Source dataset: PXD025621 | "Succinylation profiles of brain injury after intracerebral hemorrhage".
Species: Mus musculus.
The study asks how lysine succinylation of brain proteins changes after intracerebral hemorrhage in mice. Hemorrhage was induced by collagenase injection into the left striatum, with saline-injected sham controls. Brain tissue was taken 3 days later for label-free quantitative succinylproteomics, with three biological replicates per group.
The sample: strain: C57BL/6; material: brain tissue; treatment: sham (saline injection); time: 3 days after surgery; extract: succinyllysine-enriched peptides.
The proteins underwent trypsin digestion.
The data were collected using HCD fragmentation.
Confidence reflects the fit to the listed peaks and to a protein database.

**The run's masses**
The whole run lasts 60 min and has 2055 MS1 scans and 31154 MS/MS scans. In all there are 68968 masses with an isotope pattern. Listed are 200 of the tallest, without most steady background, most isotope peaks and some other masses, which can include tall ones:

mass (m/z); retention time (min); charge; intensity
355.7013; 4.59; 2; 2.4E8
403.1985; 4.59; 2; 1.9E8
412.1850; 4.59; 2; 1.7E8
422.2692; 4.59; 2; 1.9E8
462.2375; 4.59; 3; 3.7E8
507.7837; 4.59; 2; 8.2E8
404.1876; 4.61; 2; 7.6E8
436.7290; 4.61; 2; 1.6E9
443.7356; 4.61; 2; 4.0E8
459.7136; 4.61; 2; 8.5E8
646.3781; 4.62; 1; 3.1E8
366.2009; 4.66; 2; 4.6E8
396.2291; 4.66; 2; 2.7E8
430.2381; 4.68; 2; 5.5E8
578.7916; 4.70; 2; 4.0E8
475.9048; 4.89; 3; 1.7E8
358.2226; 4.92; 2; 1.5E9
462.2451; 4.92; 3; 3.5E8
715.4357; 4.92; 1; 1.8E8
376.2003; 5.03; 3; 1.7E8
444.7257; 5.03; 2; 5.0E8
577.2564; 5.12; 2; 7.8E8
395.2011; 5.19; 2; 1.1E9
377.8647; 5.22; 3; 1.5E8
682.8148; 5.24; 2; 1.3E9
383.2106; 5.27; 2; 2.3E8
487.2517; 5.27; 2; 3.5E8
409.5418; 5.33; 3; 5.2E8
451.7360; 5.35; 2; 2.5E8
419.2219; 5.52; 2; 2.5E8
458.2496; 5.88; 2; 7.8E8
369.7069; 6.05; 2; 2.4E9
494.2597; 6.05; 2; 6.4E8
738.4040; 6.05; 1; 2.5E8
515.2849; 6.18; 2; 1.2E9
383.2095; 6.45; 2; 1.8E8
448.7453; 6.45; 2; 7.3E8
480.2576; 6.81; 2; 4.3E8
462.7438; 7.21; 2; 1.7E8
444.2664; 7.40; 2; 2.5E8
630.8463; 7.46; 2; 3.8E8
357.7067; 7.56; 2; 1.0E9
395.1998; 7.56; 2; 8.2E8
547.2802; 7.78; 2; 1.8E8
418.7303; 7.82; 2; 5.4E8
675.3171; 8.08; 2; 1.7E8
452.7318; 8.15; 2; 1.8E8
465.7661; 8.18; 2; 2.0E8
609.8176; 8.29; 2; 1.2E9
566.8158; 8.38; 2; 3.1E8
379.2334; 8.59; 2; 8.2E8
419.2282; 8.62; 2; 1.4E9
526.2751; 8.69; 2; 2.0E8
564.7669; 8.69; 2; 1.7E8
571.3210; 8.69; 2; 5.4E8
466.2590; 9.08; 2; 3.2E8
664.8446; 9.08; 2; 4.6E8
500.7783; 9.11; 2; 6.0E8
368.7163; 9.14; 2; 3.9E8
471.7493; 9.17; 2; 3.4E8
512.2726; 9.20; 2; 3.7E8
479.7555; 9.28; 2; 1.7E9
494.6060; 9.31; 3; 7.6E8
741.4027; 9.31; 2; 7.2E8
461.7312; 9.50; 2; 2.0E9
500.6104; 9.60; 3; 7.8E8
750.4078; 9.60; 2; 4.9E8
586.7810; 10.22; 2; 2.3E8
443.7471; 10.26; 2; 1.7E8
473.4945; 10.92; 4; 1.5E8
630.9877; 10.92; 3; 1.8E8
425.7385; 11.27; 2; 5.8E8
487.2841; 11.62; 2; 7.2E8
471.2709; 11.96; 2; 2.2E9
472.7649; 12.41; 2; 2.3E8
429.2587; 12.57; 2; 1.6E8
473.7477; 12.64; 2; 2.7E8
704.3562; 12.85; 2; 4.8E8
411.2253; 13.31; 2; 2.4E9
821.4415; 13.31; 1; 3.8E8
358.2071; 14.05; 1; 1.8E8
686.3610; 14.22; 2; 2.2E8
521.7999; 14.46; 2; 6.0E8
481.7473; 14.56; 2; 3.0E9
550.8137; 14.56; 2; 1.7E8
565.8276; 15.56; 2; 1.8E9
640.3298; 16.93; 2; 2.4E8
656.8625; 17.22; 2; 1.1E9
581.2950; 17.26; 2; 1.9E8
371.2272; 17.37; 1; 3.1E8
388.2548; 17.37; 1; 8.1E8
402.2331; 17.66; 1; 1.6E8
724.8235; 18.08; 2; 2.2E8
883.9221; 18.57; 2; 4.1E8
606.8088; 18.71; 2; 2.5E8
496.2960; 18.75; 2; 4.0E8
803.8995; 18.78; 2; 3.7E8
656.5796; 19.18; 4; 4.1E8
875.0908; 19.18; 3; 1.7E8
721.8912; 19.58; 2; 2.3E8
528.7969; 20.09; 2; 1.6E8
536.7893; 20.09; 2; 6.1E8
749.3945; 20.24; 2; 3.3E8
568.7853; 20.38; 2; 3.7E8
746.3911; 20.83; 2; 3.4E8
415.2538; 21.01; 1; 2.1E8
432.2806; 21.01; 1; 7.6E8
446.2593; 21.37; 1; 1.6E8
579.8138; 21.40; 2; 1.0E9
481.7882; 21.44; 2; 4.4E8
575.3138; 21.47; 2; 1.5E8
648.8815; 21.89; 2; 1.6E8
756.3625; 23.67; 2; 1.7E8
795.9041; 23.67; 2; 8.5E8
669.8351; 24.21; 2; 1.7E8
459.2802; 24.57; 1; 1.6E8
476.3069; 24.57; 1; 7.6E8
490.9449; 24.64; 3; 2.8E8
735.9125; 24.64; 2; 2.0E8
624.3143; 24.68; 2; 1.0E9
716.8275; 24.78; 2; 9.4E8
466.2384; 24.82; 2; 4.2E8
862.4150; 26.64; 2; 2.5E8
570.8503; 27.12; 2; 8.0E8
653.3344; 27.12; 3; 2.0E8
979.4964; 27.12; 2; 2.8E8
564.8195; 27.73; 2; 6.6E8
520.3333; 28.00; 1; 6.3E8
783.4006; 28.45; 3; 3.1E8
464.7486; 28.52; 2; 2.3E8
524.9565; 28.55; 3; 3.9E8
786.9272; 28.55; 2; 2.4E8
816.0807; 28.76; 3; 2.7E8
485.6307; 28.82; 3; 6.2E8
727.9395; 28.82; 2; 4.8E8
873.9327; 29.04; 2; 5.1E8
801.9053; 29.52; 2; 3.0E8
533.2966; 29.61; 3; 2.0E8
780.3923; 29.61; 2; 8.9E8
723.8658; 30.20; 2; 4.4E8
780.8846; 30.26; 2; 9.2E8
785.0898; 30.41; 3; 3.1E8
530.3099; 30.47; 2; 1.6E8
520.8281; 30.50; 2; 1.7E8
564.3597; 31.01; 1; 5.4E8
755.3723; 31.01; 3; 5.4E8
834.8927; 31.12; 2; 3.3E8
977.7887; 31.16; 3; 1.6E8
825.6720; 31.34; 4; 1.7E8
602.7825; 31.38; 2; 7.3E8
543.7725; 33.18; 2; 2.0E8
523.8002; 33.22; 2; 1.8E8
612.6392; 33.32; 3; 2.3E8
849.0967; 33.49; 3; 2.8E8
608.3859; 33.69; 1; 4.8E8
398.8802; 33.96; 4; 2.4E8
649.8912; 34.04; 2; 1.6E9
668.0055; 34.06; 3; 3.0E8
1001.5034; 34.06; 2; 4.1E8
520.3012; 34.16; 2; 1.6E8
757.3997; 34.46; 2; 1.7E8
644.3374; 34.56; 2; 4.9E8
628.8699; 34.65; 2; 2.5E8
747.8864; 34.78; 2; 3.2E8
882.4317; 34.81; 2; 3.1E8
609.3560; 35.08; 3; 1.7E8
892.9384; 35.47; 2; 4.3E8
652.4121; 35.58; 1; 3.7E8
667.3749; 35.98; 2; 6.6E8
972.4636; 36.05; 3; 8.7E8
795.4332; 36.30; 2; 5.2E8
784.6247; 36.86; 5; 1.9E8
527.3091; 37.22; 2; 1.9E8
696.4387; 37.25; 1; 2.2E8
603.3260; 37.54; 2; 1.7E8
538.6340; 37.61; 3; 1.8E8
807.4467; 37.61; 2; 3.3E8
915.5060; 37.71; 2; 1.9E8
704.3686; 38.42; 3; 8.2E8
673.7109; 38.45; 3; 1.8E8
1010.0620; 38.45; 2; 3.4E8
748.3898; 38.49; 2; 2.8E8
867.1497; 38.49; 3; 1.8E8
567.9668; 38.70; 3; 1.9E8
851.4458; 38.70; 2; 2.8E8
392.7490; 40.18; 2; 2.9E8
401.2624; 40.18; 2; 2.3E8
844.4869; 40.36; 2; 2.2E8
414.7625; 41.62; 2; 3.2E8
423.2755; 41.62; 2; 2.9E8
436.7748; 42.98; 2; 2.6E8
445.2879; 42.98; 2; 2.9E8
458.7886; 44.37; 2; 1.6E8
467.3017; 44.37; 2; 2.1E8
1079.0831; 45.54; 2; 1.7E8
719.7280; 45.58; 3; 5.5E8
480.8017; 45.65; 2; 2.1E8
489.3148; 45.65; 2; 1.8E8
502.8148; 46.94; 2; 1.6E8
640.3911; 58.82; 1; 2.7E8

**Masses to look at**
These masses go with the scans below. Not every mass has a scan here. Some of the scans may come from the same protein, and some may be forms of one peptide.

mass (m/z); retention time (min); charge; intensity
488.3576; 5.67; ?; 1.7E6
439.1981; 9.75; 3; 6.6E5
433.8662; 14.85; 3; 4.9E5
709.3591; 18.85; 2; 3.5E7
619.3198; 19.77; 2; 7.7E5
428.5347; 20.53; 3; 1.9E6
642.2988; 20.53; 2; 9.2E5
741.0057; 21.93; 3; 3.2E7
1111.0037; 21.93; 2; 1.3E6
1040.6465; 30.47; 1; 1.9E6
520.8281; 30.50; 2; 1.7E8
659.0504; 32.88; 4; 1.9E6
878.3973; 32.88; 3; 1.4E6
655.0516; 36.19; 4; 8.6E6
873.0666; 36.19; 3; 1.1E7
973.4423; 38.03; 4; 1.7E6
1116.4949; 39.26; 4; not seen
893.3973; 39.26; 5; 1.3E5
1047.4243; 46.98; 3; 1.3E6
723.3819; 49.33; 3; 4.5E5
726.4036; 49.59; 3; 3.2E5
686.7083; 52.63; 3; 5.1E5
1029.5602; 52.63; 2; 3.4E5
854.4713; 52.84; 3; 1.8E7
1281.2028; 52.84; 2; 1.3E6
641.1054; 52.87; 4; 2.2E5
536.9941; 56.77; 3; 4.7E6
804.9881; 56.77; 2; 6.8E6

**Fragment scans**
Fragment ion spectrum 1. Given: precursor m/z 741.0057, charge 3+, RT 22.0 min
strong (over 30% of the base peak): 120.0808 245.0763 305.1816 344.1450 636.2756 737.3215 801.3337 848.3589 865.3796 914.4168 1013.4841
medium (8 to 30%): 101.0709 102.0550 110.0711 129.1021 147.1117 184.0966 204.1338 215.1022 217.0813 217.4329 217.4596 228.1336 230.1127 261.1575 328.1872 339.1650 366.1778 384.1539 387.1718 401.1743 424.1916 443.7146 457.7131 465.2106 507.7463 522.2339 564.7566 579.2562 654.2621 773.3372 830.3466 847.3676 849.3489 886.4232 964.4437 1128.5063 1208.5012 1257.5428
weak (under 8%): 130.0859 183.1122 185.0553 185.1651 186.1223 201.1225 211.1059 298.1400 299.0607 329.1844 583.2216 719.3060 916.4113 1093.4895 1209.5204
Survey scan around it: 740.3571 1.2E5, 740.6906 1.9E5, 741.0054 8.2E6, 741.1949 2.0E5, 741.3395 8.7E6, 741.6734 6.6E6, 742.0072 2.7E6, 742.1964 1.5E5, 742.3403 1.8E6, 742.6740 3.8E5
Fragment ions: 101.0709 Imm-Q, 102.0550 Imm-E, 110.0711 Imm-H, 120.0808 Imm-F, 129.1021 y1-H2O, 130.0859 y1-NH3, 147.1117 y1, 186.1223 y2-H2O, 201.1225 a1, 204.1338 y2, 215.1022 internal VD, 217.0813 internal DE-CO, 228.1336 internal VQ, 230.1127 internal QT, 245.0763 internal DE, 261.1575 internal FL, 305.1816 y3, 328.1872 internal LVD, 344.1450 internal VDE, 366.1778 b2, 401.1743 b6^2, 424.1916 y9-H2O^2, 457.7131 b7^2, 465.2106 y4, 522.2339 y5, 564.7566 b9^2, 579.2562 y6, 583.2216 b4, 636.2756 y7, 654.2621 b5, 719.3060 y8-H2O, 737.3215 y8, 773.3372 a6, 801.3337 b6, 847.3676 y9-H2O, 848.3589 y9-NH3, 865.3796 y9, 886.4232 a7, 914.4168 b7, 964.4437 y10, 1013.4841 b8, 1093.4895 y11, 1128.5063 b9, 1208.5012 y12, 1257.5428 b10
Best hit: K[Succinyl]HGC[Carbamidomethyl]AFLVDEVQTGGGC[Carbamidomethyl]TGK, confident

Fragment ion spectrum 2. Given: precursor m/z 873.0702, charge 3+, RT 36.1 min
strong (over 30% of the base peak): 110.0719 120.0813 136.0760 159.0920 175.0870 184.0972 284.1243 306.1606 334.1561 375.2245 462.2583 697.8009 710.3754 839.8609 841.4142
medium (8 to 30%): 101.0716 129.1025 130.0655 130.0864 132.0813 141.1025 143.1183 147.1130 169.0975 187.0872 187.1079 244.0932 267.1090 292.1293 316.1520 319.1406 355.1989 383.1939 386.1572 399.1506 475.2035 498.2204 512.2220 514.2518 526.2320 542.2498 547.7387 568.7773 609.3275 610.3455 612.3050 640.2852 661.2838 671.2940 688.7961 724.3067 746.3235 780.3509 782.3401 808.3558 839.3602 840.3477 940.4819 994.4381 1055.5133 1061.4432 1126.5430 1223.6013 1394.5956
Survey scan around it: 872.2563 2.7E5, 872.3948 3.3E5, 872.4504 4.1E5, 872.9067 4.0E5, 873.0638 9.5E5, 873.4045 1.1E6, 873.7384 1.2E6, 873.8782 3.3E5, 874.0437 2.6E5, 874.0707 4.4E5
Fragment ions: 110.0719 Imm-H, 120.0813 Imm-F, 129.1025 y1-H2O, 130.0864 y1-NH3, 141.1025 internal PA-CO, 147.1130 y1, 159.0920 Imm-W, 169.0975 internal PA, 267.1090 internal HE, 284.1243 internal DPA, 306.1606 a2, 316.1520 internal SK[Succinyl], 334.1561 b2, 375.2245 y2, 383.1939 internal PADV, 399.1506 internal DDPA, 462.2583 y3, 475.2035 internal AHEH, 526.2320 b8^2, 542.2498 b4, 609.3275 y4, 612.3050 y10^2, 640.2852 b10^2, 671.2940 b5, 688.7961 b11-H2O^2, 697.8009 b11^2, 710.3754 y5, 746.3235 b12^2, 808.3558 b6, 839.3602 b14^2, 839.8609 b14^2 13C, 841.4142 y6, 940.4819 y7, 994.4381 b7, 1055.5133 y8, 1126.5430 y9, 1223.6013 y10, 1394.5956 b11
Best hit: FWAHEHWGLDDPADVMTFSK[Succinyl]K, probable

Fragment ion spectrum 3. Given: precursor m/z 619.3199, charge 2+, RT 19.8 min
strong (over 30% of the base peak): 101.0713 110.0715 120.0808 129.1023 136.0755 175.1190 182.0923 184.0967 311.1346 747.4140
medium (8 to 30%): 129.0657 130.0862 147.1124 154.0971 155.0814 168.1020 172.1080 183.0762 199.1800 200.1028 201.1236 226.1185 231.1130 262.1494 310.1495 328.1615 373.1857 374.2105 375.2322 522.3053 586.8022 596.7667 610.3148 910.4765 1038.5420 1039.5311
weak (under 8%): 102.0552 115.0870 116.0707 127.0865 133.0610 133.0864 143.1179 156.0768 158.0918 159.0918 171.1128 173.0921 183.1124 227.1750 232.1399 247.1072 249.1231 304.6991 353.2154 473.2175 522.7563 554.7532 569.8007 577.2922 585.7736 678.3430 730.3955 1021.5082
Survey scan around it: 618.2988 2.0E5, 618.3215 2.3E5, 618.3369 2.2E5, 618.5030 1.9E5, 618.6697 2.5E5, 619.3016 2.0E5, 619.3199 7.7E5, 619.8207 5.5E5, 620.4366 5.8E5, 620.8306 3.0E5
Fragment ions: 101.0713 a1, 120.0808 Imm-F, 136.0755 Imm-Y, 158.0918 y1-NH3, 172.1080 a2, 175.1190 y1, 182.0923 b2-H2O, 183.0762 b2-NH3, 183.1124 internal IS-H2O, 200.1028 b2, 201.1236 internal IS, 226.1185 internal PQ, 262.1494 y2, 310.1495 b3-H2O, 311.1346 b3-NH3, 328.1615 b3, 373.1857 internal PQF, 374.2105 y6^2, 375.2322 y3, 473.2175 b4-H2O, 522.3053 y4, 610.3148 p-H2O^2, 747.4140 y6, 910.4765 y7, 1021.5082 y8-NH3, 1038.5420 y8
Best hit: QAQYPQFISR, confident

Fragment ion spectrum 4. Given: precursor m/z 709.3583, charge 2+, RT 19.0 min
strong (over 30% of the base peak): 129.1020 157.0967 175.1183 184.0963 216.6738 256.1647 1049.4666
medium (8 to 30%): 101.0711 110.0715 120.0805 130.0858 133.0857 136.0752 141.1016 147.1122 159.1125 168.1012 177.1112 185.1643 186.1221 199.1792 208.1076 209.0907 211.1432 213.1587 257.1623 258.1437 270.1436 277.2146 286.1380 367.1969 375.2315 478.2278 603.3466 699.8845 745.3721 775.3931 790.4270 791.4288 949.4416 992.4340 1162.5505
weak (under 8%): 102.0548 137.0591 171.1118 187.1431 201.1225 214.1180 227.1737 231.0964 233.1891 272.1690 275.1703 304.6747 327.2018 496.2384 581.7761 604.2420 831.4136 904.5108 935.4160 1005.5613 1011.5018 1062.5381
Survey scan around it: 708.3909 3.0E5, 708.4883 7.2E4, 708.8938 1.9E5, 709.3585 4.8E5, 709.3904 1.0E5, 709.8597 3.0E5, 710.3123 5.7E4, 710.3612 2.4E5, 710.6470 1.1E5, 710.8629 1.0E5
Fragment ions: 129.1020 a2, 157.0967 b2, 175.1183 y1, 256.1647 b3, 327.2018 internal VLGG, 375.2315 y3, 581.7761 y10^2, 603.3466 y4, 775.3931 y6, 935.4160 y7, 992.4340 y8, 1049.4666 y9, 1162.5505 y10
Best hit: GVVLGGC[Carbamidomethyl]GDK[Succinyl]SIR, confident

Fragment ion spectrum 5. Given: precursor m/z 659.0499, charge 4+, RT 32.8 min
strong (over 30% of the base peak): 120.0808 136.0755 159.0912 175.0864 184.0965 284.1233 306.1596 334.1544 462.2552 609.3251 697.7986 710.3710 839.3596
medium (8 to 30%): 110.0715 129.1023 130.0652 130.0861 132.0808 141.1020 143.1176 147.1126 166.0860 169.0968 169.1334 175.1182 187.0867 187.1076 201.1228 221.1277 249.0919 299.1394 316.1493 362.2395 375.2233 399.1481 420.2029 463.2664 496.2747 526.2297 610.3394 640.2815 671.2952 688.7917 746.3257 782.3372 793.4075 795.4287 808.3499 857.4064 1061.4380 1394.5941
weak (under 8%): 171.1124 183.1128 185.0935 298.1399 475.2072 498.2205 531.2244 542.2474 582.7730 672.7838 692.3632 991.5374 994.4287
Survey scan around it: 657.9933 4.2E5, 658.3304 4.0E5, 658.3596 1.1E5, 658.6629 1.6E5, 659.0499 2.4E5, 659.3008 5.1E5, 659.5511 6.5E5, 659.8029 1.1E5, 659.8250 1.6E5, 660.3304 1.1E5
Against scan 2, the neutral mass is about 15.98 Da heavier. Shared peaks include scan 2's b11^2, b12^2, b14^2, y1, y2, y3, y4 and y5. Moved by the same mass: scan 2's y6 to 857.4064.
Fragment ions: 110.0715 Imm-H, 120.0808 Imm-F, 129.1023 y1-H2O, 130.0861 y1-NH3, 141.1020 internal PA-CO, 143.1176 internal GL-CO, 147.1126 y1, 159.0912 Imm-W, 169.0968 internal PA, 171.1124 internal GL, 249.0919 internal M[Oxidation]T, 284.1233 internal DPA, 298.1399 internal SK[Succinyl]-H2O, 306.1596 a2, 316.1493 internal SK[Succinyl], 334.1544 b2, 375.2233 y2, 399.1481 internal DDPA, 420.2029 y6-H2O^2, 462.2552 y3, 475.2072 internal AHEH, 526.2297 b8^2, 542.2474 b4, 582.7730 b9^2, 609.3251 y4, 640.2815 b10^2, 671.2952 b5, 688.7917 b11-H2O^2, 692.3632 y5-H2O, 697.7986 b11^2, 710.3710 y5, 746.3257 b12^2, 793.4075 y6-CH4SO, 808.3499 b6, 839.3596 b14^2, 857.4064 y6, 994.4287 b7, 1394.5941 b11
Best hit: FWAHEHWGLDDPADVM[Oxidation]TFSK[Succinyl]K, confident

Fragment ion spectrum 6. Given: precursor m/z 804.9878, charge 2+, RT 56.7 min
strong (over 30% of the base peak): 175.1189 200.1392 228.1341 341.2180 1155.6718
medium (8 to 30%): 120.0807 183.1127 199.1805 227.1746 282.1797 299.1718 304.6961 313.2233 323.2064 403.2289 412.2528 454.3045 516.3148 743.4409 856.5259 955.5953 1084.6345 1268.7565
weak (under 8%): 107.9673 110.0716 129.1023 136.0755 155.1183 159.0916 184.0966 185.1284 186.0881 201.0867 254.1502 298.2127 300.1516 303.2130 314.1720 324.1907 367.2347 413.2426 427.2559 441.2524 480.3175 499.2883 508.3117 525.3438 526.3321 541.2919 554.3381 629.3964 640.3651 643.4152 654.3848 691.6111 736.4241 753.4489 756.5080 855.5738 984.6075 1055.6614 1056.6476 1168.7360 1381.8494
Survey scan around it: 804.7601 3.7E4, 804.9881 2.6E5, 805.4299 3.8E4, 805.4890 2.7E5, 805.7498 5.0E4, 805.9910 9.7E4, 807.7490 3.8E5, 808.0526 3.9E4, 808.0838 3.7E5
Fragment ions: 175.1189 y1, 185.1284 internal LA, 199.1805 internal LL-CO, 200.1392 a2, 201.0867 internal AE, 227.1746 internal LL, 228.1341 b2, 298.2127 internal LLA, 313.2233 a3, 314.1720 internal LAE, 323.2064 b3-H2O, 324.1907 b3-NH3, 341.2180 b3, 403.2289 y2, 413.2426 internal LAEV, 427.2559 internal LLAE, 454.3045 b4, 499.2883 y3-NH3, 508.3117 b5-NH3, 516.3148 y3, 525.3438 b5, 629.3964 y4, 654.3848 b6, 736.4241 b7-NH3, 743.4409 y5, 753.4489 b7, 856.5259 y6, 955.5953 y7, 1084.6345 y8, 1155.6718 y9, 1268.7565 y10, 1381.8494 y11
Best hit: NLLLAEVINIIK[Succinyl]R, confident

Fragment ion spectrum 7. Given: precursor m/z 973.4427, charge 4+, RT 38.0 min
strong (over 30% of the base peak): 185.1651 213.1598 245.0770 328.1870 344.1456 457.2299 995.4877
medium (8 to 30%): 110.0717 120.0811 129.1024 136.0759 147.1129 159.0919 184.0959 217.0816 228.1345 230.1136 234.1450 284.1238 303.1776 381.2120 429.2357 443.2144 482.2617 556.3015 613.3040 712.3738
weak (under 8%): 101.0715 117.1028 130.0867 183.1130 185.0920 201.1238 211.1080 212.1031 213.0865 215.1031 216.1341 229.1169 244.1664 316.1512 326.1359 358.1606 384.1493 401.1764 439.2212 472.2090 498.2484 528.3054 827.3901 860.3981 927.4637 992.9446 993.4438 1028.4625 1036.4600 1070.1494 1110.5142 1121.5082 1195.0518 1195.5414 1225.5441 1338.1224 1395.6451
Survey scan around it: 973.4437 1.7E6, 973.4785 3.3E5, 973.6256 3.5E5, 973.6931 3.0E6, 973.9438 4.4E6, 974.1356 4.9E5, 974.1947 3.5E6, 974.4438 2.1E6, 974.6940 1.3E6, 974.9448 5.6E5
Fragment ions: 101.0715 Imm-Q, 110.0717 Imm-H, 120.0811 Imm-F, 129.1024 y1-H2O, 130.0867 y1-NH3, 147.1129 y1, 159.0919 Imm-W, 185.0920 internal DP-CO, 185.1651 a2, 201.1238 internal EV-CO, 211.1080 internal EV-H2O, 212.1031 internal QT-H2O, 213.0865 internal DP, 213.1598 b2, 215.1031 internal VD, 216.1341 y2-H2O, 217.0816 internal DE-CO, 228.1345 internal VQ, 229.1169 internal EV, 230.1136 internal QT, 234.1450 y2, 245.0770 internal DE, 284.1238 internal DPA, 326.1359 internal VDE-H2O, 328.1870 b3, 344.1456 internal VDE, 381.2120 y3, 429.2357 a4, 439.2212 b4-H2O, 443.2144 internal VDEV, 457.2299 b4, 482.2617 y4, 498.2484 y9^2, 528.3054 a5, 556.3015 b5, 613.3040 y5, 712.3738 y6, 827.3901 y7, 992.9446 y17^2, 993.4438 y17^2 13C, 995.4877 y9, 1028.4625 y18^2, 1110.5142 y10, 1121.5082 y19^2, 1195.0518 y20^2, 1225.5441 y11, 1395.6451 y13
Best hit: LVDEVQTGGGC[Carbamidomethyl]TGK[Succinyl]FWAHEHWGLDDPADVMTFSK, probable

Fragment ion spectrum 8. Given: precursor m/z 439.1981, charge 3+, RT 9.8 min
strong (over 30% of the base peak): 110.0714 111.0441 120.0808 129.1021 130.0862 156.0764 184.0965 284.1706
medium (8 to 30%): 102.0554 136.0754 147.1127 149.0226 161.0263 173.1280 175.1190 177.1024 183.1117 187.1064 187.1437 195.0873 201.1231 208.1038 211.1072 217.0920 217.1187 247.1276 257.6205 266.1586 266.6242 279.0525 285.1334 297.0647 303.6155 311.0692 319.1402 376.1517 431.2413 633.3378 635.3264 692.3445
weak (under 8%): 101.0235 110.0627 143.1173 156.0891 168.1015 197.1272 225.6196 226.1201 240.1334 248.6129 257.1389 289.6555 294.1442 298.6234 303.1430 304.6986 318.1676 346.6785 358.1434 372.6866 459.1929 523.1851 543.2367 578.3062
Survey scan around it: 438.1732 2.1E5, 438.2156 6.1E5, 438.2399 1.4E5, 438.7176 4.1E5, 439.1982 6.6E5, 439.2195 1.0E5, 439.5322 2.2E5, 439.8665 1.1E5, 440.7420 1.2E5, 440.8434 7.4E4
Fragment ions: 110.0714 Imm-H, 120.0808 Imm-F, 129.1021 y1-H2O, 130.0862 y1-NH3, 147.1127 y1, 201.1231 a1, 266.1586 y2-H2O, 284.1706 y2, 289.6555 y4^2, 303.6155 b4-H2O^2, 318.1676 y5^2, 346.6785 y6^2, 358.1434 b2-H2O, 376.1517 b2, 431.2413 y3, 523.1851 b3, 578.3062 y4, 635.3264 y5, 692.3445 y6
Best hit: K[Succinyl]M[Oxidation]M[Oxidation]TGGFFHK, confident

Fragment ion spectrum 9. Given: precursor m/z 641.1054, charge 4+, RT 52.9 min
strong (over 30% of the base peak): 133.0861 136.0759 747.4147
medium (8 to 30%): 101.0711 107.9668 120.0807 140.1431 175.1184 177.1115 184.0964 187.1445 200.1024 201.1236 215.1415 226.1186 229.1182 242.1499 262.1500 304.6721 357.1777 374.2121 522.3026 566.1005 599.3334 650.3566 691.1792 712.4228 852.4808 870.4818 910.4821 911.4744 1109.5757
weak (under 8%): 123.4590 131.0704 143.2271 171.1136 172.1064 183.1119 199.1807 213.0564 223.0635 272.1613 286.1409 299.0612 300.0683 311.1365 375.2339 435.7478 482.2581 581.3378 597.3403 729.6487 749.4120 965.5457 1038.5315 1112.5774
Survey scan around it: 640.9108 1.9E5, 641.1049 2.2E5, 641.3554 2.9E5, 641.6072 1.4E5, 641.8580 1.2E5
Relative to scan 3, the neutral mass is about 1323.77 Da heavier. Shared peaks include that scan's y1, y2, y3, y4, y6, y6^2, y7 and y8.
Fragment ions: 101.0711 Imm-Q, 120.0807 Imm-F, 136.0759 Imm-Y, 171.1136 internal GL, 172.1064 internal QA-CO, 175.1184 y1, 183.1119 internal IS-H2O, 200.1024 internal QA, 201.1236 internal IS, 226.1186 internal PQ, 229.1182 internal LD, 242.1499 internal LQ, 262.1500 y2, 272.1613 internal LTG, 286.1409 internal GK[Succinyl], 357.1777 internal DLQ, 374.2121 y6^2, 375.2339 y3, 435.7478 b8^2, 522.3026 y4, 581.3378 b5-H2O, 597.3403 b11-H2O^2, 599.3334 b5, 650.3566 y5, 712.4228 b6, 747.4147 y6, 852.4808 b8-H2O, 870.4818 b8, 910.4821 y7, 1038.5315 y8, 1109.5757 y9
Best hit: VGK[Succinyl]TLLTGLLDLQAQYPQFISR, confident

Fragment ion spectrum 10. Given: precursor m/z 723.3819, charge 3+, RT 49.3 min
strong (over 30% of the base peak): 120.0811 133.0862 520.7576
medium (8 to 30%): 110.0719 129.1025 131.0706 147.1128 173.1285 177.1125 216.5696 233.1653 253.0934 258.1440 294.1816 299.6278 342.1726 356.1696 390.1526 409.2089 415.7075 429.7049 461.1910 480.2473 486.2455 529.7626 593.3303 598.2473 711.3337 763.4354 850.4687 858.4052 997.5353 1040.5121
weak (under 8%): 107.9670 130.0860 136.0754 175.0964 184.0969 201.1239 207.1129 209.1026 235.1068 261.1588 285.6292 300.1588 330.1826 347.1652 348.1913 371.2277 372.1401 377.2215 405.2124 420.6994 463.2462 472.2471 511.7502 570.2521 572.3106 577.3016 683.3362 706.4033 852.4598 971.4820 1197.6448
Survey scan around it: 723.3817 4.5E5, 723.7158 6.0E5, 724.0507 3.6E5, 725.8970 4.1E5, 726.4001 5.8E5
Fragment ions: 110.0719 Imm-H, 120.0811 Imm-F, 129.1025 y1-H2O, 130.0860 y1-NH3, 147.1128 y1, 173.1285 internal LS-CO, 201.1239 internal LS, 207.1129 internal FS-CO, 209.1026 internal HA, 233.1653 internal LF-CO, 235.1068 internal FS, 253.0934 b2, 258.1440 internal SGI, 261.1588 internal LF, 294.1816 y2, 299.6278 b5^2, 330.1826 internal FLS-H2O, 347.1652 b6-H2O^2, 348.1913 internal FLS, 356.1696 b6^2, 371.2277 internal SGIL, 372.1401 b3-H2O, 390.1526 b3, 405.2124 internal IFSG, 409.2089 y3, 420.6994 b7-H2O^2, 429.7049 b7^2, 461.1910 b4, 480.2473 y4, 486.2455 b8^2, 520.7576 b9-H2O^2, 529.7626 b9^2, 570.2521 a5, 577.3016 b10-H2O^2, 593.3303 y5, 598.2473 b5, 683.3362 a6, 711.3337 b6, 763.4354 y7, 850.4687 y8, 858.4052 b7, 971.4820 b8, 997.5353 y9, 1040.5121 b9-H2O, 1197.6448 y11
Best hit: DHHAHLFLSIFSGILADFK, confident

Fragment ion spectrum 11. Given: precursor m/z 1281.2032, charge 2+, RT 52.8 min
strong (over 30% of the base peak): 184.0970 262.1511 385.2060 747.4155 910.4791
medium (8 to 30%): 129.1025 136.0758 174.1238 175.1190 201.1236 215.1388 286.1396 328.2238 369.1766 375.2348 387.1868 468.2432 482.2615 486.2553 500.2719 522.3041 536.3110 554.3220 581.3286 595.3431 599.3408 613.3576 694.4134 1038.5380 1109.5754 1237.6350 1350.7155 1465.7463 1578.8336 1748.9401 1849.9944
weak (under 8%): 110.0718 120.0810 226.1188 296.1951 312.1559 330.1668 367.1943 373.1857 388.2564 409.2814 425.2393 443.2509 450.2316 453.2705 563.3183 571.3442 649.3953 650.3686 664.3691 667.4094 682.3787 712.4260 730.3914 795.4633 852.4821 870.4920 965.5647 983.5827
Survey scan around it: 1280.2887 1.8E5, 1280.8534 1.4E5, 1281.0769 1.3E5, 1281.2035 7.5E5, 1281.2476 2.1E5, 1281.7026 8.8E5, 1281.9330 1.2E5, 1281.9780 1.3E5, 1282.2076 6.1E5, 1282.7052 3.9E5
The same neutral mass as scan 9, in a different charge state and at about the same time. Recurring here: that scan's y2, y3, y4, y5, y6, y7, y8 and y9.
Fragment ions: 120.0810 Imm-F, 129.1025 a2, 136.0758 Imm-Y, 175.1190 y1, 201.1236 internal IS, 215.1388 internal TL, 226.1188 internal PQ, 262.1511 y2, 286.1396 internal GK[Succinyl], 312.1559 internal K[Succinyl]T-H2O, 328.2238 internal TLL, 330.1668 internal K[Succinyl]T, 367.1943 b3-H2O, 369.1766 internal GK[Succinyl]T-H2O, 373.1857 internal PQF, 375.2348 y3, 385.2060 b3, 387.1868 internal GK[Succinyl]T, 425.2393 internal K[Succinyl]TL-H2O, 443.2509 internal K[Succinyl]TL, 468.2432 b4-H2O, 486.2553 b4, 500.2719 internal GK[Succinyl]TL, 522.3041 y4, 571.3442 a5, 581.3286 b5-H2O, 599.3408 b5, 650.3686 y5, 694.4134 b6-H2O, 712.4260 b6, 730.3914 y6-NH3, 747.4155 y6, 795.4633 b7-H2O, 852.4821 b8-H2O, 870.4920 b8, 910.4791 y7, 965.5647 b9-H2O, 983.5827 b9, 1038.5380 y8, 1109.5754 y9, 1237.6350 y10, 1350.7155 y11, 1465.7463 y12, 1578.8336 y13, 1748.9401 y15, 1849.9944 y16
Best hit: VGK[Succinyl]TLLTGLLDLQAQYPQFISR, confident

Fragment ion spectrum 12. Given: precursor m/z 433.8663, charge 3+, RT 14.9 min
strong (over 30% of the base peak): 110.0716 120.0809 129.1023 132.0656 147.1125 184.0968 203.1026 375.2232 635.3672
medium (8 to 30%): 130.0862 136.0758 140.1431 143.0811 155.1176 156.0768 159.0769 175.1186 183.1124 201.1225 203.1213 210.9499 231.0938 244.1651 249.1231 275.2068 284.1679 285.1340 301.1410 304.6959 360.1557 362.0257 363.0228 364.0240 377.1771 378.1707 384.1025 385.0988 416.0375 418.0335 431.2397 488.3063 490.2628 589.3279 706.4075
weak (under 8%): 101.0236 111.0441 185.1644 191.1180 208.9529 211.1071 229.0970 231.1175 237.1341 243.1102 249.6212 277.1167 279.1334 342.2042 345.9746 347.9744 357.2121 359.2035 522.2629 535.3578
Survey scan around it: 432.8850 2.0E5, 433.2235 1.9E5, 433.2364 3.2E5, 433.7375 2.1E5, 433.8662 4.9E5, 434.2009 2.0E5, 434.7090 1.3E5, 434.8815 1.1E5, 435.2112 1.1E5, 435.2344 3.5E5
Against scan 8, the neutral mass is about 16.00 Da lighter. Shared peaks include that scan's y1, y2 and y3. Shifted by that mass: that scan's b2 to 360.1557.
Fragment ions: 110.0716 Imm-H, 120.0809 Imm-F, 129.1023 y1-H2O, 130.0862 y1-NH3, 147.1125 y1, 201.1225 a1, 284.1679 y2, 360.1557 b2, 431.2397 y3
Best hit: K[Succinyl]MM[Oxidation]TGGFFHK, likely or K[Succinyl]M[Oxidation]MTGGFFHK, unlikely
These differ only in where the modification sits.

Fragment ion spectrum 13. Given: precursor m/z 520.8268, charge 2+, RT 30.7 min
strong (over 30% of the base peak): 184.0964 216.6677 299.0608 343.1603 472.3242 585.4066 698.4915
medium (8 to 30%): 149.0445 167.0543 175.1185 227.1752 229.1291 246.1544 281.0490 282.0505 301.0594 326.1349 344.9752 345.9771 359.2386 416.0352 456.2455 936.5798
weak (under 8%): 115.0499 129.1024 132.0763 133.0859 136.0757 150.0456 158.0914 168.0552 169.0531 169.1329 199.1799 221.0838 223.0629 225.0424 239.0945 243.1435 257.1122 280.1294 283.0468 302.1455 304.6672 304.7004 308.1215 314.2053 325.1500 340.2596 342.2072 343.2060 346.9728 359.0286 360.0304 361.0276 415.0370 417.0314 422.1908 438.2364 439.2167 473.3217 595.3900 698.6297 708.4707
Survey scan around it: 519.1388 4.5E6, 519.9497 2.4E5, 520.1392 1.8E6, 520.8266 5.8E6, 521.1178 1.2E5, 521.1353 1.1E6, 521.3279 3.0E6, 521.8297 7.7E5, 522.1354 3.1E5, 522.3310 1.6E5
Fragment ions: 158.0914 y1-NH3, 175.1185 y1, 199.1799 internal LI-CO, 227.1752 internal LI, 229.1291 y2-NH3, 246.1544 y2, 325.1500 b2-H2O, 326.1349 b2-NH3, 340.2596 internal LIL, 343.1603 b2, 359.2386 y3, 438.2364 b3-H2O, 439.2167 b3-NH3, 456.2455 b3, 472.3242 y4, 585.4066 y5, 698.4915 y6
Best hit: NK[Succinyl]LILIAR, confident

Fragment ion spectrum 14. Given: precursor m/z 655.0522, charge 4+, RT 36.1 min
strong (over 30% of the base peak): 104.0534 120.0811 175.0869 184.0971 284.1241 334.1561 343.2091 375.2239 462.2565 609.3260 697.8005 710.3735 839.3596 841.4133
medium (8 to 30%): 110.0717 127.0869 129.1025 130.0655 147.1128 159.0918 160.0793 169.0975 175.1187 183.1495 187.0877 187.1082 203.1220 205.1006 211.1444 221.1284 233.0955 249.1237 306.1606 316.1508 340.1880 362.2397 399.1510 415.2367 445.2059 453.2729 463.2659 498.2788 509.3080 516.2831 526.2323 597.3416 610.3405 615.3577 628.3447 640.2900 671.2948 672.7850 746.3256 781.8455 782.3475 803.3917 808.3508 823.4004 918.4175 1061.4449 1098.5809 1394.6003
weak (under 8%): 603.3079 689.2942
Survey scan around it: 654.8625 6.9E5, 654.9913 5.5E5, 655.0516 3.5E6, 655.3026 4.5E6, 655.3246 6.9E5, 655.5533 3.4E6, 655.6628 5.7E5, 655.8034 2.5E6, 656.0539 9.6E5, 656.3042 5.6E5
Same neutral mass as scan 2, at another charge and at about the same time. The peaks in common include scan 2's b12^2, b14^2, y1, y2, y3, y4, y5 and y6.
Fragment ions: 104.0534 Imm-M, 110.0717 Imm-H, 120.0811 Imm-F, 129.1025 y1-H2O, 147.1128 y1, 159.0918 Imm-W, 169.0975 internal PA, 205.1006 internal MT-CO, 221.1284 internal TF-CO, 233.0955 internal MT, 249.1237 internal TF, 284.1241 internal DPA, 306.1606 a2, 316.1508 internal SK[Succinyl], 334.1561 b2, 375.2239 y2, 399.1510 internal DDPA, 462.2565 y3, 526.2323 b8^2, 609.3260 y4, 640.2900 b10^2, 671.2948 b5, 697.8005 b11^2, 710.3735 y5, 746.3256 b12^2, 781.8455 b13^2, 782.3475 b13^2 13C, 808.3508 b6, 823.4004 y6-H2O, 839.3596 b14^2, 841.4133 y6, 1394.6003 b11
Best hit: FWAHEHWGLDDPADVMTFSK[Succinyl]K, confident

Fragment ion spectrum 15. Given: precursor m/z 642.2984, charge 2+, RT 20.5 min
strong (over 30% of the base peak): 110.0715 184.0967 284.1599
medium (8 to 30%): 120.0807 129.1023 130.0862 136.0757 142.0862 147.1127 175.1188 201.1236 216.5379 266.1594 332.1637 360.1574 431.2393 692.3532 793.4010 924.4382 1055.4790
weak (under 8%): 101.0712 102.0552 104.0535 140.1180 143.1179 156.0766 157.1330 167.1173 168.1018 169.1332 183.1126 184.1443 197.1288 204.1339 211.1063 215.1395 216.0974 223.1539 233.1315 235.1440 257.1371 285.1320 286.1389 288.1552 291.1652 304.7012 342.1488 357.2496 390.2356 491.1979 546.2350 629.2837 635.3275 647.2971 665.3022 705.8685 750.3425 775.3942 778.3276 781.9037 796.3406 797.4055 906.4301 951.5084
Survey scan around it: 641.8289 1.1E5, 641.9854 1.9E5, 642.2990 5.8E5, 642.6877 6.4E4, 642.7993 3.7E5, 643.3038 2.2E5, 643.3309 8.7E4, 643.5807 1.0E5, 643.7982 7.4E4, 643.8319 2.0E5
Against scan 8, the neutral mass is about 31.99 Da lighter. Recurring here: that scan's y1, y3, y5 and y6. Shifted by that mass: scan 8's b3 to 491.1979.
Fragment ions: 104.0535 Imm-M, 110.0715 Imm-H, 120.0807 Imm-F, 129.1023 y1-H2O, 130.0862 y1-NH3, 147.1127 y1, 201.1236 a1, 216.0974 internal TGG, 266.1594 y2-H2O, 332.1637 a2, 342.1488 b2-H2O, 360.1574 b2, 431.2393 y3, 491.1979 b3, 635.3275 y5, 692.3532 y6, 775.3942 y7-H2O, 793.4010 y7, 906.4301 y8-H2O, 924.4382 y8, 1055.4790 y9
Best hit: K[Succinyl]MMTGGFFHK, confident

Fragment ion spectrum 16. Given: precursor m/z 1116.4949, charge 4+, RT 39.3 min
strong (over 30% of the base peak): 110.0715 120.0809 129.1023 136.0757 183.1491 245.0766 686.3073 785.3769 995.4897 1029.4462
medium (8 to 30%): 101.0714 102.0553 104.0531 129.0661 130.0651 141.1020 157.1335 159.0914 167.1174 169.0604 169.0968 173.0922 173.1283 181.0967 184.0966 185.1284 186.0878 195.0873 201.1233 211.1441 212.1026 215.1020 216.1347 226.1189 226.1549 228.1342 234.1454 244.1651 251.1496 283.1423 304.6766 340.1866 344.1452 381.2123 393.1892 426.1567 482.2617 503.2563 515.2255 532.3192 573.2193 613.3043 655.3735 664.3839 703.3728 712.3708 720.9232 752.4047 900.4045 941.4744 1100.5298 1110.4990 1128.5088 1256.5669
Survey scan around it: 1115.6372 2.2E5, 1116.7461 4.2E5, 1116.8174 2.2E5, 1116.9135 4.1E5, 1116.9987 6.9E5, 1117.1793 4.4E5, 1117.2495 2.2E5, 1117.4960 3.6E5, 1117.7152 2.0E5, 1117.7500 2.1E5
Compared with scan 7, the neutral mass is about 572.21 Da heavier. Shared peaks include that scan's y2, y3, y4, y5, y6, y9 and y10. Moved by the same mass: that scan's b2 to 785.3769 (b7 here), b3 to 900.4045 (b8 here), b4 to 1029.4462 (b9 here), b5 to 1128.5088 (b10 here).
Fragment ions: 101.0714 Imm-Q, 102.0553 Imm-E, 104.0531 Imm-M, 110.0715 Imm-H, 120.0809 Imm-F, 129.1023 y1-H2O, 159.0914 Imm-W, 169.0604 b3-H2O^2, 195.0873 b2, 216.1347 y2-H2O, 234.1454 y2, 344.1452 internal VDE, 381.2123 y3, 393.1892 b7^2, 426.1567 b4, 482.2617 y4, 515.2255 b9^2, 573.2193 b5, 613.3043 y5, 686.3073 b6, 712.3708 y6, 785.3769 b7, 900.4045 b8, 995.4897 y9, 1029.4462 b9, 1110.4990 y10, 1128.5088 b10, 1256.5669 b11
Best hit: HGC[Carbamidomethyl]AFLVDEVQTGGGC[Carbamidomethyl]TGK[Succinyl]FWAHEHWGLDDPADVMTFSK, probable

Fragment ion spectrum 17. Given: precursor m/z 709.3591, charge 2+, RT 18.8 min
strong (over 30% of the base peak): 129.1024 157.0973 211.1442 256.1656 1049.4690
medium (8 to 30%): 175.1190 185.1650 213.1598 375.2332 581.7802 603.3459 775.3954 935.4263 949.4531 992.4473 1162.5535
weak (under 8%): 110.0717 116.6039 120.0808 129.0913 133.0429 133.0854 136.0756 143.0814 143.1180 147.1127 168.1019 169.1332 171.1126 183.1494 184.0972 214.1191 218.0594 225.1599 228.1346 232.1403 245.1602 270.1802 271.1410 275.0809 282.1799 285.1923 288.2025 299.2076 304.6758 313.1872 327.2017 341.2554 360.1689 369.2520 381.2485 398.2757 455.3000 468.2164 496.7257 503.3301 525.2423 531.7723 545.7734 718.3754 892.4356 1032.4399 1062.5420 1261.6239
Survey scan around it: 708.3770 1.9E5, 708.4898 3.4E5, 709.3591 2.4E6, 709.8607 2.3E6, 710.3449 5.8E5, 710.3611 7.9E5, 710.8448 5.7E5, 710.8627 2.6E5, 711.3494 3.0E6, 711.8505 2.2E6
Same precursor as scan 4 and at about the same time. Shared peaks include scan 4's y3, y4, y6, y7, y8, y9, y10 and y10^2.
Fragment ions: 129.1024 a2, 133.0429 Imm-C(cam), 143.1180 internal LG-CO, 157.0973 b2, 171.1126 internal LG, 175.1190 y1, 185.1650 internal VL-CO, 213.1598 internal VL, 218.0594 internal GC[Carbamidomethyl], 228.1346 internal LGG, 256.1656 b3, 270.1802 internal VLG, 275.0809 internal GGC[Carbamidomethyl], 288.2025 y2, 327.2017 internal VLGG, 341.2554 a4, 369.2520 b4, 375.2332 y3, 468.2164 y7^2, 496.7257 y8^2, 525.2423 y9^2, 581.7802 y10^2, 603.3459 y4, 718.3754 y5, 775.3954 y6, 935.4263 y7, 992.4473 y8, 1032.4399 y9-NH3, 1049.4690 y9, 1162.5535 y10, 1261.6239 y11
Best hit: GVVLGGC[Carbamidomethyl]GDK[Succinyl]SIR, confident

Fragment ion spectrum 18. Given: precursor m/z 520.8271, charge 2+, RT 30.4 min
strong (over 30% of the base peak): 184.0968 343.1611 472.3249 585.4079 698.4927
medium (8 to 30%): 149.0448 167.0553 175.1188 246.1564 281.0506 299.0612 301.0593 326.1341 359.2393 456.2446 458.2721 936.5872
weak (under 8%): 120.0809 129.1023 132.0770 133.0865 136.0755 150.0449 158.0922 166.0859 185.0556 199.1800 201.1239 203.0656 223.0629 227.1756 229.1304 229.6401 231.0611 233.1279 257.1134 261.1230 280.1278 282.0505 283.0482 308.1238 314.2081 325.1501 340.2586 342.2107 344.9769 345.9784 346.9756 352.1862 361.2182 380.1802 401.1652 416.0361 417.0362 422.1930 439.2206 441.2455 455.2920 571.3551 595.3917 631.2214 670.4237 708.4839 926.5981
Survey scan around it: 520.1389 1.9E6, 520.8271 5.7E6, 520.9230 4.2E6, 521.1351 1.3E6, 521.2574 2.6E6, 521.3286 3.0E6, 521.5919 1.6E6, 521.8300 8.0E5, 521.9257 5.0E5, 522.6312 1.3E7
Same precursor as scan 13 and at about the same time. Shared peaks include scan 13's b2, b3, y1, y2, y3, y4, y5 and y6.
Fragment ions: 158.0922 y1-NH3, 175.1188 y1, 199.1800 internal LI-CO, 227.1756 internal LI, 229.1304 y2-NH3, 246.1564 y2, 325.1501 b2-H2O, 326.1341 b2-NH3, 340.2586 internal LIL, 342.2107 y3-NH3, 343.1611 b2, 359.2393 y3, 439.2206 b3-NH3, 456.2446 b3, 472.3249 y4, 585.4079 y5, 698.4927 y6, 926.5981 y7
Best hit: NK[Succinyl]LILIAR, confident

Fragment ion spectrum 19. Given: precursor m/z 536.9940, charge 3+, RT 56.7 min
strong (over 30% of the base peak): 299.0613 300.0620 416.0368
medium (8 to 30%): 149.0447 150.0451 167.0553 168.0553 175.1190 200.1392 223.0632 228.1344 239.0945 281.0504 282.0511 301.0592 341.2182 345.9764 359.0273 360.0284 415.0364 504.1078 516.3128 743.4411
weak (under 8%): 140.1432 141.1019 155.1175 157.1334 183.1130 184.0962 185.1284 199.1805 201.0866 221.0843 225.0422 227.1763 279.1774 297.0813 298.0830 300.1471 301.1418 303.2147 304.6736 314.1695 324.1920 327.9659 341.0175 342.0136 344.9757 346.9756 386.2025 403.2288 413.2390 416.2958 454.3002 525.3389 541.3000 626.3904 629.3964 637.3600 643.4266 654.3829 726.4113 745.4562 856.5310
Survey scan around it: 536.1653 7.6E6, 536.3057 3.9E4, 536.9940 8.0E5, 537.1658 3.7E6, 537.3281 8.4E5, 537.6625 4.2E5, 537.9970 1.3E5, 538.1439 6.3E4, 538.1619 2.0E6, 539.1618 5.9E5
The same neutral mass as scan 6, in a different charge state and at about the same time. Shared peaks include scan 6's b5, b6, y1, y2, y3, y4, y5 and y6.
Fragment ions: 175.1190 y1, 200.1392 a2, 228.1344 b2, 324.1920 b3-NH3, 341.2182 b3, 386.2025 y2-NH3, 403.2288 y2, 454.3002 b4, 516.3128 y3, 525.3389 b5, 626.3904 a6, 629.3964 y4, 637.3600 b6-NH3, 654.3829 b6, 726.4113 y5-NH3, 743.4411 y5, 856.5310 y6
Best hit: NLLLAEVINIIK[Succinyl]R, confident

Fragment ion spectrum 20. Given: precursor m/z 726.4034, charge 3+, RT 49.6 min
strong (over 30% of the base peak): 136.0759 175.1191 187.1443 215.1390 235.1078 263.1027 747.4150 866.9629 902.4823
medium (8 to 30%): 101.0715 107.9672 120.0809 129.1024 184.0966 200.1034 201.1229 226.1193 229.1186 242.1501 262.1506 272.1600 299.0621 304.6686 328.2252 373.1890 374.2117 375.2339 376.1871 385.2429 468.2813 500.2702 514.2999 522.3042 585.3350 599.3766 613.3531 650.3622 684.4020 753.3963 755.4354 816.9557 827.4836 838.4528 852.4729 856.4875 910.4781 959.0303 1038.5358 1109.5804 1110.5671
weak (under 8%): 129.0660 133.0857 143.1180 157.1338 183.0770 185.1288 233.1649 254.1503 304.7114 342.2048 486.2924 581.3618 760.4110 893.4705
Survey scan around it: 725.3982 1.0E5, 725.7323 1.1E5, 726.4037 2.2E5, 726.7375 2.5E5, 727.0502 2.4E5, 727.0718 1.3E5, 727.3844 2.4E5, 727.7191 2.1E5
Compared with scan 3, this peptide measures about 939.56 Da heavier. Recurring here: that scan's y1, y2, y3, y4, y6, y6^2, y7 and y8.
Fragment ions: 101.0715 Imm-Q, 120.0809 Imm-F, 136.0759 Imm-Y, 175.1191 y1, 187.1443 a2, 200.1034 internal QA, 201.1229 internal IS, 215.1390 b2, 226.1193 internal PQ, 229.1186 internal LD, 242.1501 internal LQ, 254.1503 internal LTG-H2O, 262.1506 y2, 272.1600 internal LTG, 328.2252 b3, 342.2048 internal LLD, 373.1890 internal PQF, 374.2117 y6^2, 375.2339 y3, 385.2429 internal LLTG, 468.2813 b5-H2O, 486.2924 b5, 522.3042 y4, 581.3618 b6-H2O, 599.3766 b6, 650.3622 y5, 747.4150 y6, 827.4836 b8, 910.4781 y7, 1038.5358 y8, 1109.5804 y9
Best hit: TLLTGLLDLQAQYPQFISR, confident

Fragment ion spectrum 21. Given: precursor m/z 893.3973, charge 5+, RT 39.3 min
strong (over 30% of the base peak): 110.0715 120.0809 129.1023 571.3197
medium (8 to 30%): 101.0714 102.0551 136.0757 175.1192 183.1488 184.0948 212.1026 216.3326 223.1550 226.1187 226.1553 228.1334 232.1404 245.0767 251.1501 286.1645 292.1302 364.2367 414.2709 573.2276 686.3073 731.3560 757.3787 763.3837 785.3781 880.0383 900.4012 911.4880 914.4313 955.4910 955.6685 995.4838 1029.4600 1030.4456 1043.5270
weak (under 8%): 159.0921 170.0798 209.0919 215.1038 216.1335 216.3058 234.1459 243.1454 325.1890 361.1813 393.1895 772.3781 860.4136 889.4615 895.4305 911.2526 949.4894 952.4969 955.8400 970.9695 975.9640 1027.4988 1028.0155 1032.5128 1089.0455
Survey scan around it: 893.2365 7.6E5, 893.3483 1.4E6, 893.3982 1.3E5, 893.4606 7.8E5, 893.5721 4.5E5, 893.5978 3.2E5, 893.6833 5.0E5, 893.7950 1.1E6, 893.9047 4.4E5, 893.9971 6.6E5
The same neutral mass as scan 16, in a different charge state and at about the same time. The peaks in common include that scan's b5, b6, b7, b7^2, b8, b9, y2 and y9.
Fragment ions: 101.0714 Imm-Q, 102.0551 Imm-E, 110.0715 Imm-H, 120.0809 Imm-F, 129.1023 y1-H2O, 159.0921 Imm-W, 216.1335 y2-H2O, 234.1459 y2, 393.1895 b7^2, 573.2276 b5, 686.3073 b6, 757.3787 a7, 785.3781 b7, 900.4012 b8, 995.4838 y9, 1029.4600 b9
Best hit: HGC[Carbamidomethyl]AFLVDEVQTGGGC[Carbamidomethyl]TGK[Succinyl]FWAHEHWGLDDPADVMTFSK, possible

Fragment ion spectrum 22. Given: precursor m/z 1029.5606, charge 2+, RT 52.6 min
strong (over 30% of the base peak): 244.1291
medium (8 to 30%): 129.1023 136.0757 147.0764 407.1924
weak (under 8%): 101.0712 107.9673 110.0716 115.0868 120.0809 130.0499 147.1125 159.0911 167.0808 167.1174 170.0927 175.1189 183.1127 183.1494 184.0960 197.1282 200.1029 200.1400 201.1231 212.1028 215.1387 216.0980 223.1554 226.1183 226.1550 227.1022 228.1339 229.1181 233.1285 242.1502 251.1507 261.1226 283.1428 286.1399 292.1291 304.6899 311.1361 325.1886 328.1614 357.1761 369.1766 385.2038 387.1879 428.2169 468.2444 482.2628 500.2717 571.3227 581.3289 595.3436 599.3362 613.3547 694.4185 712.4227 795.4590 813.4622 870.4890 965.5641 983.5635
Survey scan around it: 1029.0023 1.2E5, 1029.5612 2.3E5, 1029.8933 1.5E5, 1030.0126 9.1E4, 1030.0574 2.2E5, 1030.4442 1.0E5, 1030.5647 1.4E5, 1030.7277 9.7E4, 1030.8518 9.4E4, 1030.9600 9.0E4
Compared with scan 11, the neutral mass is about 503.29 Da lighter. Shared peaks include that scan's b3, b5, b6, b8 and b9. Moved by the same mass: that scan's y6 to 244.1291 (y2 here), y7 to 407.1924 (y3 here).
Fragment ions: 101.0712 Imm-Q, 129.1023 a2, 130.0499 y1-NH3, 136.0757 Imm-Y, 147.0764 y1, 197.1282 internal TL-H2O, 200.1029 internal QA, 201.1231 internal LD-CO, 215.1387 internal TL, 226.1183 y2-H2O, 227.1022 y2-NH3, 229.1181 internal LD, 233.1285 internal YP-CO, 242.1502 internal LQ, 244.1291 y2, 261.1226 internal YP, 286.1399 internal GK[Succinyl], 292.1291 internal QY, 328.1614 internal QAQ, 357.1761 internal DLQ, 369.1766 internal GK[Succinyl]T-H2O, 385.2038 b3, 387.1879 internal GK[Succinyl]T, 407.1924 y3, 468.2444 b4-H2O, 500.2717 internal GK[Succinyl]TL, 581.3289 b5-H2O, 599.3362 b5, 694.4185 b6-H2O, 712.4227 b6, 795.4590 b7-H2O, 813.4622 b7, 870.4890 b8, 965.5641 b9-H2O, 983.5635 b9
Best hit: VGK[Succinyl]TLLTGLLDLQAQYPQ, probable

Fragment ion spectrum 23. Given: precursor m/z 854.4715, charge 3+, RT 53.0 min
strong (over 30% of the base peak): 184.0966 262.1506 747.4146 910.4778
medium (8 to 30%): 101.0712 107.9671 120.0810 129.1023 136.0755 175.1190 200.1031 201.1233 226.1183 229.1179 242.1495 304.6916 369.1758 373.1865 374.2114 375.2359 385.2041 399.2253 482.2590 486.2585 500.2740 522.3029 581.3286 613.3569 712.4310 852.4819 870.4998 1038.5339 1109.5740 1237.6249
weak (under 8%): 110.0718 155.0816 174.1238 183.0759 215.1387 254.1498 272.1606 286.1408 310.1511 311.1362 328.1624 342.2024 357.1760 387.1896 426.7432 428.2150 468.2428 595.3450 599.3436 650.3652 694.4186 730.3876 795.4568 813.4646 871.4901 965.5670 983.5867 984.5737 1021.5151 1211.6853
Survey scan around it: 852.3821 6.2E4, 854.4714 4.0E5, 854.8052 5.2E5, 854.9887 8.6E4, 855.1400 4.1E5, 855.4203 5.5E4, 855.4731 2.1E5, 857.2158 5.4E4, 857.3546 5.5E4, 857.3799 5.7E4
Same neutral mass as scan 9, at another charge and at about the same time. The peaks in common include that scan's y3, y4, y5, y6, y6^2, y7, y8 and y9.
Fragment ions: 101.0712 Imm-Q, 120.0810 Imm-F, 129.1023 a2, 136.0755 Imm-Y, 175.1190 y1, 200.1031 internal QA, 201.1233 internal IS, 215.1387 internal TL, 226.1183 internal PQ, 229.1179 internal LD, 242.1495 internal LQ, 254.1498 internal LTG-H2O, 262.1506 y2, 272.1606 internal LTG, 286.1408 internal GK[Succinyl], 328.1624 internal QAQ, 342.2024 internal LLD, 357.1760 internal DLQ, 369.1758 internal GK[Succinyl]T-H2O, 373.1865 internal PQF, 374.2114 y6^2, 375.2359 y3, 385.2041 b3, 387.1896 internal GK[Succinyl]T, 399.2253 internal GLLD, 426.7432 b8-H2O^2, 428.2150 internal DLQA, 468.2428 b4-H2O, 486.2585 b4, 500.2740 internal GK[Succinyl]TL, 522.3029 y4, 581.3286 b5-H2O, 599.3436 b5, 650.3652 y5, 694.4186 b6-H2O, 712.4310 b6, 730.3876 y6-NH3, 747.4146 y6, 795.4568 b7-H2O, 813.4646 b7, 852.4819 b8-H2O, 870.4998 b8, 910.4778 y7, 965.5670 b9-H2O, 983.5867 b9, 1021.5151 y8-NH3, 1038.5339 y8, 1109.5740 y9, 1211.6853 b11, 1237.6249 y10
Best hit: VGK[Succinyl]TLLTGLLDLQAQYPQFISR, confident

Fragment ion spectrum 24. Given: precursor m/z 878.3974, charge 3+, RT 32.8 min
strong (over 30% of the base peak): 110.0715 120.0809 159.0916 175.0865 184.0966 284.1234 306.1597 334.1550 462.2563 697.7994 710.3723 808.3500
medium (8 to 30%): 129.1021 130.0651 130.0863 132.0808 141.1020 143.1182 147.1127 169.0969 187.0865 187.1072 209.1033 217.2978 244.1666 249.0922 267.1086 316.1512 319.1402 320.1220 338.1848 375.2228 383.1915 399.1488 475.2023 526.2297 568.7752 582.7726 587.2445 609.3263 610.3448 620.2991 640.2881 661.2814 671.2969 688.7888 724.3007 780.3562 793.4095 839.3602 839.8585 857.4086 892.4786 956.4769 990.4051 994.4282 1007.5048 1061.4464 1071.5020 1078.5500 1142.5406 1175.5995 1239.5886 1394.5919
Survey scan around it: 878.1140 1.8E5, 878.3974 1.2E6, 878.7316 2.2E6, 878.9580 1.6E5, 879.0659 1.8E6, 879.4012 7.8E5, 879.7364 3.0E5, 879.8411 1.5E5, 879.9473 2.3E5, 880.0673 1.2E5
The same neutral mass as scan 5, in a different charge state and at about the same time. Recurring here: scan 5's b11^2, b14^2, y1, y2, y3, y4, y5 and y6.
Fragment ions: 110.0715 Imm-H, 120.0809 Imm-F, 129.1021 y1-H2O, 130.0863 y1-NH3, 141.1020 internal PA-CO, 147.1127 y1, 159.0916 Imm-W, 169.0969 internal PA, 209.1033 internal AH, 249.0922 internal M[Oxidation]T, 267.1086 internal HE, 284.1234 internal DPA, 306.1597 a2, 316.1512 internal SK[Succinyl], 334.1550 b2, 375.2228 y2, 383.1915 internal PADV, 399.1488 internal DDPA, 462.2563 y3, 475.2023 internal AHEH, 526.2297 b8^2, 582.7726 b9^2, 609.3263 y4, 620.2991 y10^2, 640.2881 b10^2, 671.2969 b5, 688.7888 b11-H2O^2, 697.7994 b11^2, 710.3723 y5, 780.3562 a6, 793.4095 y6-CH4SO, 808.3500 b6, 839.3602 b14^2, 839.8585 b14^2 13C, 857.4086 y6, 892.4786 y7-CH4SO, 956.4769 y7, 994.4282 b7, 1007.5048 y8-CH4SO, 1071.5020 y8, 1142.5406 y9, 1175.5995 y10-CH4SO, 1239.5886 y10, 1394.5919 b11
Best hit: FWAHEHWGLDDPADVM[Oxidation]TFSK[Succinyl]K, confident

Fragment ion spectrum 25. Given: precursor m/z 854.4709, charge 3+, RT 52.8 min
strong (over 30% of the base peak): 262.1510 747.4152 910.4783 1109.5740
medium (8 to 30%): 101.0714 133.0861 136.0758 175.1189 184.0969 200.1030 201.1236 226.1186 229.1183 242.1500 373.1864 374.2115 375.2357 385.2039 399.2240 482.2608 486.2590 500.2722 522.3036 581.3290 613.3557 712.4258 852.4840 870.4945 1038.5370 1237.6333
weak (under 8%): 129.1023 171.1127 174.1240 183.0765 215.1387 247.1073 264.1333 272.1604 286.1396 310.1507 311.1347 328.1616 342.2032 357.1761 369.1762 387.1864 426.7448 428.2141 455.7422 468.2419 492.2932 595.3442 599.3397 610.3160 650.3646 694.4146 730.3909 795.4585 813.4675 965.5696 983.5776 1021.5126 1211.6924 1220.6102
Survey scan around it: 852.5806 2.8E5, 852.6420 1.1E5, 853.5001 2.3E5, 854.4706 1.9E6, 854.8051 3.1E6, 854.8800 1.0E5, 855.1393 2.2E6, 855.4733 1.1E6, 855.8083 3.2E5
Same neutral mass as scan 11, at another charge and at about the same time. Recurring here: that scan's y3, y4, y5, y6, y7, y8, y9 and y10.
Fragment ions: 101.0714 Imm-Q, 129.1023 a2, 136.0758 Imm-Y, 171.1127 internal GL, 175.1189 y1, 200.1030 internal QA, 201.1236 internal IS, 215.1387 internal TL, 226.1186 internal PQ, 229.1183 internal LD, 242.1500 internal LQ, 262.1510 y2, 272.1604 internal LTG, 286.1396 internal GK[Succinyl], 328.1616 internal QAQ, 342.2032 internal LLD, 357.1761 internal DLQ, 369.1762 internal GK[Succinyl]T-H2O, 373.1864 internal PQF, 374.2115 y6^2, 375.2357 y3, 385.2039 b3, 387.1864 internal GK[Succinyl]T, 399.2240 internal GLLD, 426.7448 b8-H2O^2, 428.2141 internal DLQA, 455.7422 y7^2, 468.2419 b4-H2O, 486.2590 b4, 492.2932 b9^2, 500.2722 internal GK[Succinyl]TL, 522.3036 y4, 581.3290 b5-H2O, 599.3397 b5, 610.3160 y10-H2O^2, 650.3646 y5, 694.4146 b6-H2O, 712.4258 b6, 730.3909 y6-NH3, 747.4152 y6, 795.4585 b7-H2O, 813.4675 b7, 852.4840 b8-H2O, 870.4945 b8, 910.4783 y7, 965.5696 b9-H2O, 983.5776 b9, 1021.5126 y8-NH3, 1038.5370 y8, 1109.5740 y9, 1211.6924 b11, 1220.6102 y10-NH3, 1237.6333 y10
Best hit: VGK[Succinyl]TLLTGLLDLQAQYPQFISR, confident

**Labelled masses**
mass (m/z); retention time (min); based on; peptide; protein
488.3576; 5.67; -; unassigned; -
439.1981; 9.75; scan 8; K[Succinyl]M[Oxidation]M[Oxidation]TGGFFHK; Abat
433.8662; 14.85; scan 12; K[Succinyl]MM[Oxidation]TGGFFHK (site uncertain); Abat
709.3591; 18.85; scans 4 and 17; GVVLGGC[Carbamidomethyl]GDK[Succinyl]SIR; Abat
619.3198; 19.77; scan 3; QAQYPQFISR; Abat
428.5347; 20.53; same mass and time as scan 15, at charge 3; K[Succinyl]MMTGGFFHK; Abat
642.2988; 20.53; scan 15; K[Succinyl]MMTGGFFHK; Abat
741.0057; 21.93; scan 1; K[Succinyl]HGC[Carbamidomethyl]AFLVDEVQTGGGC[Carbamidomethyl]TGK; Abat
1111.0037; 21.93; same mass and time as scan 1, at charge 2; K[Succinyl]HGC[Carbamidomethyl]AFLVDEVQTGGGC[Carbamidomethyl]TGK; Abat
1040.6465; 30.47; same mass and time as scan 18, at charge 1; NK[Succinyl]LILIAR; Abat
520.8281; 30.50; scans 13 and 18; NK[Succinyl]LILIAR; Abat
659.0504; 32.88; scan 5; FWAHEHWGLDDPADVM[Oxidation]TFSK[Succinyl]K; Abat
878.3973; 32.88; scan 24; FWAHEHWGLDDPADVM[Oxidation]TFSK[Succinyl]K; Abat
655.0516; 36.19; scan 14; FWAHEHWGLDDPADVMTFSK[Succinyl]K; Abat
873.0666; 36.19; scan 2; FWAHEHWGLDDPADVMTFSK[Succinyl]K; Abat
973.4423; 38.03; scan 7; LVDEVQTGGGC[Carbamidomethyl]TGK[Succinyl]FWAHEHWGLDDPADVMTFSK; Abat
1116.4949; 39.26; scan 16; HGC[Carbamidomethyl]AFLVDEVQTGGGC[Carbamidomethyl]TGK[Succinyl]FWAHEHWGLDDPADVMTFSK; Abat
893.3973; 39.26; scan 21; HGC[Carbamidomethyl]AFLVDEVQTGGGC[Carbamidomethyl]TGK[Succinyl]FWAHEHWGLDDPADVMTFSK (uncertain); Abat, if the peptide is right
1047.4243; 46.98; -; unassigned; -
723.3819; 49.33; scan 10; DHHAHLFLSIFSGILADFK; Abat
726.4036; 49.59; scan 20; TLLTGLLDLQAQYPQFISR; Abat
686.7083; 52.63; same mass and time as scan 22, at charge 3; VGK[Succinyl]TLLTGLLDLQAQYPQ; Abat
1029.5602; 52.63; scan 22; VGK[Succinyl]TLLTGLLDLQAQYPQ; Abat
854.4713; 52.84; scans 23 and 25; VGK[Succinyl]TLLTGLLDLQAQYPQFISR; Abat
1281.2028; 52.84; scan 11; VGK[Succinyl]TLLTGLLDLQAQYPQFISR; Abat
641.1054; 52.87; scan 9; VGK[Succinyl]TLLTGLLDLQAQYPQFISR; Abat
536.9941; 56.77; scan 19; NLLLAEVINIIK[Succinyl]R; Abat
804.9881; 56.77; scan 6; NLLLAEVINIIK[Succinyl]R; Abat

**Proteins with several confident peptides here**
- Scans 1, 2, 3, 4, 5, 6, 7, 8, 9, 10, 11, 12, 13, 14, 15, 16, 17, 18, 19, 20, 22, 23, 24 and 25: 13 peptides of 4-aminobutyrate aminotransferase, mitochondrial (Abat, P61922). These scans cover residues 318-367, 389-401, 411-432, 451-458, 461-473 and 482-500 of its 500 residues. Scan 21 may belong here too.